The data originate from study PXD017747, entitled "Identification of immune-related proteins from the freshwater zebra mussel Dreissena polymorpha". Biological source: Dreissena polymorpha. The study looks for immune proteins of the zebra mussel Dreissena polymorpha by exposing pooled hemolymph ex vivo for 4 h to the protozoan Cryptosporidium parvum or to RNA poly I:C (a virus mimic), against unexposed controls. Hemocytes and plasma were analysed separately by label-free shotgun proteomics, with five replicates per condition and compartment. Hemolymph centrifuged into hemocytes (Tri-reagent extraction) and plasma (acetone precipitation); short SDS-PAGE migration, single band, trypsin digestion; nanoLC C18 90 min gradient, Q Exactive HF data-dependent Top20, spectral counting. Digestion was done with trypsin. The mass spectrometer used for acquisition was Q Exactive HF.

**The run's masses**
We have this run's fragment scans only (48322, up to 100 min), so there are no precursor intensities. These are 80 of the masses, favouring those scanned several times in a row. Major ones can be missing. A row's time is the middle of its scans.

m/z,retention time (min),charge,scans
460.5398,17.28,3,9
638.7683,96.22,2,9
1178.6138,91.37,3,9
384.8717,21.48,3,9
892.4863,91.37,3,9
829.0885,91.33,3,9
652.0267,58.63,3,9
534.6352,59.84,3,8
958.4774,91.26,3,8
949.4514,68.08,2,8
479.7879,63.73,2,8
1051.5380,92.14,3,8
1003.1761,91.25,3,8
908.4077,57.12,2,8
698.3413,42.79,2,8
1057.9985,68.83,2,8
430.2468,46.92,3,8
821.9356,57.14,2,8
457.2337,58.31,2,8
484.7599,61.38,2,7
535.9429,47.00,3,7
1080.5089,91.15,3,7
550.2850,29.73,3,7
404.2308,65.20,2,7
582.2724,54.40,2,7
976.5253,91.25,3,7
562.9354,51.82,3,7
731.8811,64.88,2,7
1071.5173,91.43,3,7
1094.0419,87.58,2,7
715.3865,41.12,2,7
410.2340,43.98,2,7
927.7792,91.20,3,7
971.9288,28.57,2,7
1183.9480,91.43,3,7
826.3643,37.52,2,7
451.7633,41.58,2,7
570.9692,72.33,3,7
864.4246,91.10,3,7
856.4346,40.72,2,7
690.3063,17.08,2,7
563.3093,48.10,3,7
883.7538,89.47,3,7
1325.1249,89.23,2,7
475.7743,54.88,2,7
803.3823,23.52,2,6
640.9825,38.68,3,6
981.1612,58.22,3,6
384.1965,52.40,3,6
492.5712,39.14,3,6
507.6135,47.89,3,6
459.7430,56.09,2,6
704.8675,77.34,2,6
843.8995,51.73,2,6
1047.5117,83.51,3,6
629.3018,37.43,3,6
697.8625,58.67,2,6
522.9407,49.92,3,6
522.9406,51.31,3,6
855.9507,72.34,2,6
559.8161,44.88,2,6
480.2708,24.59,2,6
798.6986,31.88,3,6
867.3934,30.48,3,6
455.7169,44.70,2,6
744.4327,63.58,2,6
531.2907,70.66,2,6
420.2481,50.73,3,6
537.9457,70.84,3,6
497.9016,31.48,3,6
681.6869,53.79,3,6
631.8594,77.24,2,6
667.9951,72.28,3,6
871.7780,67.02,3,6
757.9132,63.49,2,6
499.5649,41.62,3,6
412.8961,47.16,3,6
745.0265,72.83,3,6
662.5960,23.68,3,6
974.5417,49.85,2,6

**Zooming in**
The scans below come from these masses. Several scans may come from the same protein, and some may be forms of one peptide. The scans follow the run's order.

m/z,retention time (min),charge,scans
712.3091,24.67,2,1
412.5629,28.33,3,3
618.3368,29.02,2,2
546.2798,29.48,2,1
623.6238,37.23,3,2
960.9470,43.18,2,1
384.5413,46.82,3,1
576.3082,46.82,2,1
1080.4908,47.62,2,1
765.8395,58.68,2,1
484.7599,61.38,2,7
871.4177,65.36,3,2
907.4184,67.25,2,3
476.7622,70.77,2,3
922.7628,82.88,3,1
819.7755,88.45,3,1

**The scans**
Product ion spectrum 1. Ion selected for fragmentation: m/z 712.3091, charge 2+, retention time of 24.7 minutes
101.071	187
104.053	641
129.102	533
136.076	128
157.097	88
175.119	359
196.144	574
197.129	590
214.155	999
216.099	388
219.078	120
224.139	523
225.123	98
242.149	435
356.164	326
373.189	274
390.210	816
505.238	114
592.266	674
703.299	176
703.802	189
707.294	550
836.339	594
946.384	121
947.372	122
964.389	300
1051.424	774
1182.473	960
Suggested sequence: QLMSQEDSDSQR (confident)
Assignments:
ion	m/z
y1	175.119
y3	390.210
y4	505.238
y5	592.266
y6	707.294
y7	836.339
y8	964.389
y9	1051.424
y10	1182.473
b2	242.149
b3	373.189
y8-H2O	946.384
y8-NH3	947.372
b2-H2O	224.139
b2-NH3	225.123
b3-NH3	356.164
a1	101.071
a2	214.155
prec-H2O^2+	703.299
prec-NH3^2+	703.802
internal SQ	216.099
internal MS	219.078
imm M	104.053

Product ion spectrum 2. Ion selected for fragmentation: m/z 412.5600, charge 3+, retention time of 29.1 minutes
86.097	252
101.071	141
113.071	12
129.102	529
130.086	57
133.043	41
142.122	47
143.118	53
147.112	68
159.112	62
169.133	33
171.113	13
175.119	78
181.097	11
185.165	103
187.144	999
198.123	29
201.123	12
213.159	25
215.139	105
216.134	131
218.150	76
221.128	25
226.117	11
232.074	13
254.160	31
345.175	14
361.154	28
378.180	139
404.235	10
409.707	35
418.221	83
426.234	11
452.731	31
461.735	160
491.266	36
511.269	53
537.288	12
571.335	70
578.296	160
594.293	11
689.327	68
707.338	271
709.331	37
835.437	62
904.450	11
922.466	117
Suggested sequence: TLVSKESLC[Carbamidomethyl]AK (confident)
Assignments:
ion	m/z
y1	147.112
y2	218.150
y3	378.180
y4	491.266
y5	578.296
y6	707.338
y7	835.437
y7^2+	418.221
y8	922.466
y8^2+	461.735
y9^2+	511.269
b2	215.139
y1-H2O	129.102
y1-NH3	130.086
y2-NH3	201.123
y3-NH3	361.154
y6-H2O	689.327
y7-NH3^2+	409.707
y8-H2O	904.450
y8-H2O^2+	452.731
a2	187.144
internal LV-CO	185.165
internal SK-H2O	198.123
internal LV	213.159
internal SK	216.134
internal C[Carbamidomethyl]A	232.074
internal SKE	345.175
imm L/I	86.097
imm C(cam)	133.043

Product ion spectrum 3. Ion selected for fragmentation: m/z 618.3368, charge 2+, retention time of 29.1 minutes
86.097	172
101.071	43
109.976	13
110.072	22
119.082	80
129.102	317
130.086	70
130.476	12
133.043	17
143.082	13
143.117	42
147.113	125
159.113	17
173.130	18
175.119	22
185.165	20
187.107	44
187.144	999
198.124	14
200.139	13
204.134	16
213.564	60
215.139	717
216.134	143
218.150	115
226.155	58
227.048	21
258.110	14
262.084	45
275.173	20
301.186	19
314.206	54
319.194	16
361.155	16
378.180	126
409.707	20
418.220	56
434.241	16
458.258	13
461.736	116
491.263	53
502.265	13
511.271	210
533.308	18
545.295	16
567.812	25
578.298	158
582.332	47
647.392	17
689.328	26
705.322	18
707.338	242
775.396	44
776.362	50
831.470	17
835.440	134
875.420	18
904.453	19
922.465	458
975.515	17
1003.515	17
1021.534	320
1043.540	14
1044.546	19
The same neutral mass as scan 2, at another charge and at about the same time. Recurring here: scan 2's y4, y5, y6, y7, y7^2+, y8, y8^2+ and y9^2+.
Suggested sequence: TLVSKESLC[Carbamidomethyl]AK (confident)
Assignments:
ion	m/z
y1	147.113
y2	218.150
y3	378.180
y4	491.263
y5	578.298
y6	707.338
y7	835.440
y7^2+	418.220
y8	922.465
y8^2+	461.736
y9	1021.534
y9^2+	511.271
y10^2+	567.812
b2	215.139
b3	314.206
y1-H2O	129.102
y1-NH3	130.086
y2-H2O	200.139
y3-NH3	361.155
y6-H2O	689.328
y7-NH3^2+	409.707
y8-H2O	904.453
y9-H2O	1003.515
y9-H2O^2+	502.265
a2	187.144
internal VS-CO	159.113
internal VS	187.107
internal SK-H2O	198.124
internal SK	216.134
internal KESL	458.258
imm L/I	86.097
imm C(cam)	133.043

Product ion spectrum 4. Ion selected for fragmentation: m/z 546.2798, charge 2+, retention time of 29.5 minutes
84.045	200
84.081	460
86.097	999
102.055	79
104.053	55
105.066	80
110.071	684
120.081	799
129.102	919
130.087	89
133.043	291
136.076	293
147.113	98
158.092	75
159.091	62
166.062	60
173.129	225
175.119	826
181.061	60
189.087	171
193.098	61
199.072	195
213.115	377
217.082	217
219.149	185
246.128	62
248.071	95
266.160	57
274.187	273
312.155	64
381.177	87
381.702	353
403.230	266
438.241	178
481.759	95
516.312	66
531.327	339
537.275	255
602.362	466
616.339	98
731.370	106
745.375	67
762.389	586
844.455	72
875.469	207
Suggested sequence: ESLC[Carbamidomethyl]AKLDR (confident)
Assignments:
ion	m/z
y1	175.119
y3	403.230
y4	531.327
y5	602.362
y6	762.389
y6^2+	381.702
y7	875.469
y7^2+	438.241
y8^2+	481.759
b2	217.082
y1-NH3	158.092
y6-NH3	745.375
b2-H2O	199.072
b3-H2O	312.155
a1	102.055
a2	189.087
prec-H2O^2+	537.275
imm E-H2O	84.045
imm K-NH3	84.081
imm L/I	86.097
imm C(cam)	133.043

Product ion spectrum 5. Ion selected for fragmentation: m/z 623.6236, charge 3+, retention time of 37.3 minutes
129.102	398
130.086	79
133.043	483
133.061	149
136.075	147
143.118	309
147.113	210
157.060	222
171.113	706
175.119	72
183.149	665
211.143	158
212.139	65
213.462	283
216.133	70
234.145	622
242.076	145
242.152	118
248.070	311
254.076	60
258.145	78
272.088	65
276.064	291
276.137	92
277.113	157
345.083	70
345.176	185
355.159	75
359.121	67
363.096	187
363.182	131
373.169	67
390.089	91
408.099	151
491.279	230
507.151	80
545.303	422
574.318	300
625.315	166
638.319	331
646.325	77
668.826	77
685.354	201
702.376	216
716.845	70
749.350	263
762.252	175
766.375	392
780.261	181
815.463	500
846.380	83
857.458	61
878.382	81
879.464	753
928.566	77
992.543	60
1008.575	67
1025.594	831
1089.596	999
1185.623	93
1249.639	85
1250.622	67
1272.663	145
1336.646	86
Suggested sequence: LGSDC[Carbamidomethyl]SC[Carbamidomethyl]PILQM[Oxidation]KESK (confident)
Assignments:
ion	m/z
y1	147.113
y2	234.145
y3	363.182
y4	491.279
y5	638.319
y6	766.375
y7	879.464
y8	992.543
y9	1089.596
y9^2+	545.303
y10	1249.639
y10^2+	625.315
y11	1336.646
y11^2+	668.826
y15^2+	878.382
b2	171.113
b3	258.145
b4	373.169
b7	780.261
y1-H2O	129.102
y1-NH3	130.086
y2-H2O	216.133
y3-H2O	345.176
y5-CH4SO	574.318
y6-CH4SO	702.376
y6-NH3	749.350
y7-CH4SO	815.463
y9-CH4SO	1025.594
y10-CH4SO	1185.623
y11-CH4SO	1272.663
b4-H2O	355.159
b7-H2O	762.252
a2	143.118
internal PI-CO	183.149
internal PI	211.143
internal LQ	242.152
internal C[Carbamidomethyl]S	248.070
internal DC[Carbamidomethyl]	276.064
internal M[Oxidation]K	276.137
internal SDC[Carbamidomethyl]-H2O	345.083
internal SDC[Carbamidomethyl]	363.096
internal C[Carbamidomethyl]SC[Carbamidomethyl]-H2O	390.089
internal C[Carbamidomethyl]SC[Carbamidomethyl]	408.099
imm C(cam)	133.043

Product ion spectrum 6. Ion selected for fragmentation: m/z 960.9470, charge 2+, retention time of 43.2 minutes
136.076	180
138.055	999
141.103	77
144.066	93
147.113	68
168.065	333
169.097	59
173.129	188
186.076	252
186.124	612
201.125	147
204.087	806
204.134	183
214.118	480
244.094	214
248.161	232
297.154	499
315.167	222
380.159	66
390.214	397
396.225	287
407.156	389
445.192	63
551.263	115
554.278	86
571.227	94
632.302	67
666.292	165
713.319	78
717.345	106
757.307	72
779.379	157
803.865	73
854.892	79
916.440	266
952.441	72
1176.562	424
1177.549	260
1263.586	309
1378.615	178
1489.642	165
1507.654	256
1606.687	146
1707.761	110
Suggested sequence: NVTVEDSPYHIDSSETK (confident)
Assignments:
ion	m/z
y1	147.113
y2	248.161
y5	551.263
y6	666.292
y7	779.379
y8	916.440
y10	1176.562
y11	1263.586
y11^2+	632.302
y12	1378.615
y13	1507.654
y14^2+	803.865
y15	1707.761
b2	214.118
b3	315.167
y13-H2O	1489.642
b3-H2O	297.154
b4-H2O	396.225
a2	186.124
prec-NH3^2+	952.441
internal VT-CO	173.129
internal VT	201.125
internal TVED	445.192
imm Y	136.076

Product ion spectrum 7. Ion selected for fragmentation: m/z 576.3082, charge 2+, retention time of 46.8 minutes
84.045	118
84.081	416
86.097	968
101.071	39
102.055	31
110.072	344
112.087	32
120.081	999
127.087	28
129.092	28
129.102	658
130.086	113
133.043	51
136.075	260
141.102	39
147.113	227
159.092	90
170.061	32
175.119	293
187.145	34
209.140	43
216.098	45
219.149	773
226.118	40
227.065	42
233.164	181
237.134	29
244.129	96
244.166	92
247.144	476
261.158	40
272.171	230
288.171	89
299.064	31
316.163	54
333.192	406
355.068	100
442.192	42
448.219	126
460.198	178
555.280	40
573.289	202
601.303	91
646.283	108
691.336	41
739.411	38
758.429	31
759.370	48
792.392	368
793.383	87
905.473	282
Suggested sequence: VFITDKDWK (confident)
Assignments:
ion	m/z
y1	147.113
y2	333.192
y3	448.219
y5	691.336
y6	792.392
y7	905.473
b2	247.144
y1-H2O	129.102
y1-NH3	130.086
y2-NH3	316.163
a2	219.149
internal FI-CO	233.164
internal DK	244.129
internal FI	261.158
imm K-NH3	84.081
imm L/I	86.097
imm F	120.081
imm W	159.092

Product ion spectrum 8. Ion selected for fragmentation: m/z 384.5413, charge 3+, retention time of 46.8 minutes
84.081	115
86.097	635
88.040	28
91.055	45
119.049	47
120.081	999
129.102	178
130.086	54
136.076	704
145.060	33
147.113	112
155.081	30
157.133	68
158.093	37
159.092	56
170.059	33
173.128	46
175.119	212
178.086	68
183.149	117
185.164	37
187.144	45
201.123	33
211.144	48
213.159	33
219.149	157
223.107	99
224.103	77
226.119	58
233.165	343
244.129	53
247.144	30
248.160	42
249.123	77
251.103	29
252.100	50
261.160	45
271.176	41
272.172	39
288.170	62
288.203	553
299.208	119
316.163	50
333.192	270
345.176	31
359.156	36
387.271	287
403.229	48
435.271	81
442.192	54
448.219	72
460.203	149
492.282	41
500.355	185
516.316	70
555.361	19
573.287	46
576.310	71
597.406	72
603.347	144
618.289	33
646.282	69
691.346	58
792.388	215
The same neutral mass as scan 7, at another charge and at about the same time. Shared peaks include that scan's b2, y1, y2, y3, y5 and y6.
Suggested sequence: VFITDKDWK (confident)
Assignments:
ion	m/z
y1	147.113
y2	333.192
y3	448.219
y5	691.346
y6	792.388
b2	247.144
y1-H2O	129.102
y1-NH3	130.086
y2-NH3	316.163
a2	219.149
prec^2+	576.310
internal TDK	345.176
internal DKD	359.156
internal TDKD	460.203
imm K-NH3	84.081
imm L/I	86.097
imm D	88.040
imm F	120.081
imm W	159.092

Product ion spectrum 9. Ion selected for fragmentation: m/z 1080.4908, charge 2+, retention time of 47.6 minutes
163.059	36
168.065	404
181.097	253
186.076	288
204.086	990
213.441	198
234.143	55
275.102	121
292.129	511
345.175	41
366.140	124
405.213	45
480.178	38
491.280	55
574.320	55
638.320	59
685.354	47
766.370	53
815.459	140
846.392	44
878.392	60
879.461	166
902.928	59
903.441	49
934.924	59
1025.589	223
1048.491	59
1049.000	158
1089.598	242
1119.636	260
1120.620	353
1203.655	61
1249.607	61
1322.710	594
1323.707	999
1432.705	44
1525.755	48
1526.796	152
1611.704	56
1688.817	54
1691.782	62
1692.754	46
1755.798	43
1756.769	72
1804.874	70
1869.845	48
Against scan 5, this peptide measures about 291.12 Da heavier. Recurring here: scan 5's y2, y4, y5, y6, y7, y9 and y15^2+.
Suggested sequence: YQLGSDC[Carbamidomethyl]SC[Carbamidomethyl]PILQM[Oxidation]KESK (confident)
Assignments:
ion	m/z
y2	234.143
y4	491.280
y5	638.320
y6	766.370
y7	879.461
y9	1089.598
y10	1249.607
y13	1611.704
y15	1755.798
y15^2+	878.392
y16^2+	934.924
b2	292.129
b3	405.213
y3-H2O	345.175
y5-CH4SO	574.320
y7-CH4SO	815.459
y15-CH4SO^2+	846.392
y16-CH4SO^2+	902.928
b2-NH3	275.102
prec-CH4SO^2+	1048.491

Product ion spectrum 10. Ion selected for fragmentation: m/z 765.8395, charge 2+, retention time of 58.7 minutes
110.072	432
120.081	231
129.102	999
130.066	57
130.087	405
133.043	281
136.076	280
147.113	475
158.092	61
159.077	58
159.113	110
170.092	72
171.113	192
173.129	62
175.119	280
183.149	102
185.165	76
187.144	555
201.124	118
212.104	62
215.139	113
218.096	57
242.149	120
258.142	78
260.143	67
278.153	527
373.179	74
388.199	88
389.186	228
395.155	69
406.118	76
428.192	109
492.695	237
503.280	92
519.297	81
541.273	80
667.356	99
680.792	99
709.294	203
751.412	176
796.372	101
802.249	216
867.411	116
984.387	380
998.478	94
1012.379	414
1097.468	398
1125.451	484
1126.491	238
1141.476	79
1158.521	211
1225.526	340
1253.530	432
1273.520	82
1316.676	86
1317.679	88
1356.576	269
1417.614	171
Suggested sequence: unknown

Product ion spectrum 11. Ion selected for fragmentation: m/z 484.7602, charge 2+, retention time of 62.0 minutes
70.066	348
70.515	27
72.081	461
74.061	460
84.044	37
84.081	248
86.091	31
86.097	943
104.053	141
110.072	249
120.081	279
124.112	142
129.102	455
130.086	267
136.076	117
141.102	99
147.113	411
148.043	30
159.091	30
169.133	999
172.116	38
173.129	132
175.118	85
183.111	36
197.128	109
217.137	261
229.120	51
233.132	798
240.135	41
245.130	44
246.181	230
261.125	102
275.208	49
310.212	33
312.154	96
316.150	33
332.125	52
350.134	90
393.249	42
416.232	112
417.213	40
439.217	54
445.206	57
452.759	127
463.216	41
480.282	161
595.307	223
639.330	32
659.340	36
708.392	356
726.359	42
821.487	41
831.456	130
Suggested sequence: M[Oxidation]ILDSFVK (confident)
Assignments:
ion	m/z
y1	147.113
y2	246.181
y3	393.249
y4	480.282
y5	595.307
y6	708.392
b2	261.125
y1-H2O	129.102
y1-NH3	130.086
b2-CH4SO	197.128
b3-CH4SO	310.212
b6-CH4SO	659.340
a2	233.132
prec-CH4SO^2+	452.759
internal LD	229.120
internal LDS	316.150
internal DSF-H2O	332.125
internal DSF	350.134
internal LDSF	463.216
imm V	72.081
imm K-NH3	84.081
imm L/I	86.097
imm M	104.053
imm F	120.081

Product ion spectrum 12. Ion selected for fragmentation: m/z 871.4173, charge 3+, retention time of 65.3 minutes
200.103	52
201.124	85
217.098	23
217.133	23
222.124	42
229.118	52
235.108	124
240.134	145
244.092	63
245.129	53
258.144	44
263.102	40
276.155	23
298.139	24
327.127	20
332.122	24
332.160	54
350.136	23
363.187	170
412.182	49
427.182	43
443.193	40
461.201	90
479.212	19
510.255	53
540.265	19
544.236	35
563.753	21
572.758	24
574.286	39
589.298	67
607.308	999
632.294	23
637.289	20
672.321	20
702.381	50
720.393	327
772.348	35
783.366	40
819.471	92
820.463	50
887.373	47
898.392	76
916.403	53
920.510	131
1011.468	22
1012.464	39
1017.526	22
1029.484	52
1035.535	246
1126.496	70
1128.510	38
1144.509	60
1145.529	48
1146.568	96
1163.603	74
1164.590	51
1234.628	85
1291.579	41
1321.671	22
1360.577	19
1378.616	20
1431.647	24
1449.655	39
Suggested sequence: EKGDNKEDIDFSAQDTVLPFSEK (confident)
Assignments:
ion	m/z
y2	276.155
y3	363.187
y4	510.255
y5	607.308
y6	720.393
y7	819.471
y8	920.510
y9	1035.535
y10	1163.603
y11	1234.628
y12	1321.671
b2	258.144
b5	544.236
b8	916.403
b9	1029.484
b10	1144.509
b10^2+	572.758
b11	1291.579
b12	1378.616
b13	1449.655
y5-H2O	589.298
y6-H2O	702.381
y9-H2O	1017.526
y10-NH3	1146.568
b2-H2O	240.134
b3-NH3	298.139
b4-H2O	412.182
b7-H2O	783.366
b8-H2O	898.392
b9-H2O	1011.468
b9-NH3	1012.464
b10-H2O	1126.496
b10-H2O^2+	563.753
b11-H2O^2+	637.289
b13-H2O	1431.647
internal AQ	200.103
internal TV	201.124
internal FS-H2O	217.098
internal PF-CO	217.133
internal DI	229.118
internal FS	235.108
internal QD	244.092
internal PF	245.129
internal DF	263.102
internal DFS-H2O	332.122
internal PFS	332.160
internal DFS	350.136
internal PFSE	461.201

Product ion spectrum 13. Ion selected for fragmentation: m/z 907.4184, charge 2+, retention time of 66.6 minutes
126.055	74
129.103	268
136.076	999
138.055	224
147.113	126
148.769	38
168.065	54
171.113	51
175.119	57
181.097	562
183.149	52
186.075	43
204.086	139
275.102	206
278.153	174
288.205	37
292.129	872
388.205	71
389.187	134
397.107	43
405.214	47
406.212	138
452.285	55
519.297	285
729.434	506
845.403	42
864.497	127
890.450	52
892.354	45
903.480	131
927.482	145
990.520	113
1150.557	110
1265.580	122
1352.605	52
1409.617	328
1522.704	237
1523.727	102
Compared with scan 9, the neutral mass is about 346.14 Da lighter. Shared peaks include that scan's b2 and b3. Moved by the same mass: that scan's y10 to 903.480 (y7 here), y13 to 1265.580 (y10 here).
Suggested sequence: YQLGSDC[Carbamidomethyl]SC[Propionamide]PILQMK (probable)
Assignments:
ion	m/z
y1	147.113
y2	278.153
y3	406.212
y4	519.297
y6	729.434
y7	903.480
y8	990.520
y9	1150.557
y10	1265.580
y11	1352.605
y12	1409.617
y13	1522.704
b2	292.129
b3	405.214
y1-H2O	129.103
y3-H2O	388.205
y3-NH3	389.187
b2-NH3	275.102
internal LG	171.113
internal PILQ	452.285
imm Y	136.076

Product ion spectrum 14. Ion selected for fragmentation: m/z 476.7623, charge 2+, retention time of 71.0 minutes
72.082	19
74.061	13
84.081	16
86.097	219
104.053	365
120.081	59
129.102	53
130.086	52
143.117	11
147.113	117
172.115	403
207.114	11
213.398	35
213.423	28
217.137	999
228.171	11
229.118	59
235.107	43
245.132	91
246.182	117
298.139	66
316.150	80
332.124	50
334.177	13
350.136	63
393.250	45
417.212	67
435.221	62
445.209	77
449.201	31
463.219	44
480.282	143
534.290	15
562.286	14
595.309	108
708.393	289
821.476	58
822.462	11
Relative to scan 11, the neutral mass is about 16.00 Da lighter. Recurring here: that scan's y1, y2, y3, y4, y5 and y6. Shifted by that mass: that scan's b2 to 245.132.
Suggested sequence: MILDSFVK (confident)
Assignments:
ion	m/z
y1	147.113
y2	246.182
y3	393.250
y4	480.282
y5	595.309
y6	708.393
y7	821.476
b2	245.132
y1-H2O	129.102
y1-NH3	130.086
y2-H2O	228.171
a2	217.137
internal SF-CO	207.114
internal LD	229.118
internal SF	235.107
internal LDS-H2O	298.139
internal LDS	316.150
internal DSF-H2O	332.124
internal SFV	334.177
internal DSF	350.136
internal DSFV	449.201
internal LDSF	463.219
imm V	72.082
imm K-NH3	84.081
imm L/I	86.097
imm M	104.053
imm F	120.081

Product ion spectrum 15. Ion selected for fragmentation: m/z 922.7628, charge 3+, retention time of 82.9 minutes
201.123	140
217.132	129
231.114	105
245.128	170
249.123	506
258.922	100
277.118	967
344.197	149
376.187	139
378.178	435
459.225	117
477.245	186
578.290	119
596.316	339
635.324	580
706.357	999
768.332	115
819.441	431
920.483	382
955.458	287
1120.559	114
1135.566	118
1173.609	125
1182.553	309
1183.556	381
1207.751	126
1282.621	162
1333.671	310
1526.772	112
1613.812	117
Suggested sequence: unknown

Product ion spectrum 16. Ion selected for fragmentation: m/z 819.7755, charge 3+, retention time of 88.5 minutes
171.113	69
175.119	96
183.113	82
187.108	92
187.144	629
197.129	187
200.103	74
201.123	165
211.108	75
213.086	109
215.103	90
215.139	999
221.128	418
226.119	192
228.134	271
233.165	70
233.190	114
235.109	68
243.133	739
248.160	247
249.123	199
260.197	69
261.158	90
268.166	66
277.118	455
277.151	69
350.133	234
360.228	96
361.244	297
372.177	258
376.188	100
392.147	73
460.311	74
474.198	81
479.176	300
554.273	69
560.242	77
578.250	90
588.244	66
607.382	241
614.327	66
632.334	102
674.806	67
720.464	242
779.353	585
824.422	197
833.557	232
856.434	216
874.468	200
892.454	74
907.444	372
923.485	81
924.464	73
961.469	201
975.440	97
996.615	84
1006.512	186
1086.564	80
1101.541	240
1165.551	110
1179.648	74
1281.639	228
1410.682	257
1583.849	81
Suggested sequence: LEELNKFPDFNNYLIFVLTK (confident)
Assignments:
ion	m/z
y2	248.160
y3	361.244
y4	460.311
y5	607.382
y6	720.464
y7	833.557
y8	996.615
y13	1583.849
b2	243.133
b3	372.177
b7	874.468
b9	1086.564
a2	215.139
internal IFV	360.228
internal PDFN	474.198
internal PDFNN	588.244

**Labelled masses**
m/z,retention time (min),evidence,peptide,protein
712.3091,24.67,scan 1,QLMSQEDSDSQR,Uncharacterized protein (A0A9D3Y9L5)
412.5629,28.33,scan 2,TLVSKESLC[Carbamidomethyl]AK,Alpha-2-macroglobulin (A0A9D4K7I7)
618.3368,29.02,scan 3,TLVSKESLC[Carbamidomethyl]AK,Alpha-2-macroglobulin (A0A9D4K7I7)
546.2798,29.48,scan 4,ESLC[Carbamidomethyl]AKLDR,Alpha-2-macroglobulin (A0A9D4K7I7)
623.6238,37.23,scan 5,LGSDC[Carbamidomethyl]SC[Carbamidomethyl]PILQM[Oxidation]KESK,Alpha-2-macroglobulin (A0A9D4K7I7)
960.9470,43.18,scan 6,NVTVEDSPYHIDSSETK,Inorganic pyrophosphatase (A0A9D4LPG1)
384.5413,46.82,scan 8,VFITDKDWK,Inorganic pyrophosphatase (A0A9D4LPG1)
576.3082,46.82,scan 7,VFITDKDWK,Inorganic pyrophosphatase (A0A9D4LPG1)
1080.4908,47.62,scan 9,YQLGSDC[Carbamidomethyl]SC[Carbamidomethyl]PILQM[Oxidation]KESK,Alpha-2-macroglobulin (A0A9D4K7I7)
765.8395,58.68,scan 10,not assigned,-
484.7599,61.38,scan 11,M[Oxidation]ILDSFVK,Alpha-2-macroglobulin (A0A9D4K7I7)
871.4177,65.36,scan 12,EKGDNKEDIDFSAQDTVLPFSEK,Alpha-2-macroglobulin (A0A9D4K7I7)
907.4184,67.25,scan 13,YQLGSDC[Carbamidomethyl]SC[Propionamide]PILQMK,Alpha-2-macroglobulin (A0A9D4K7I7)
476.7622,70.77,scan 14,MILDSFVK,Alpha-2-macroglobulin (A0A9D4K7I7)
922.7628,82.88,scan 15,not assigned,-
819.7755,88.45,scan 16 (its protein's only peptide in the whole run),LEELNKFPDFNNYLIFVLTK,Importin N-terminal domain-containing protein (A0A9D3Y6T4) (rests on one peptide)

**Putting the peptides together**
- Scans 2, 3, 4, 5, 9, 11, 12, 13 and 14: 7 peptides of Alpha-2-macroglobulin (DPMN_107739, A0A9D4K7I7). These scans cover residues 1689-1714, 1720-1742 and 1749-1762 of its 1786 residues.
- Scans 6, 7 and 8: 2 peptides of Inorganic pyrophosphatase (DPMN_024284, A0A9D4LPG1). These scans cover residues 18-26 and 246-262 of its 292 residues.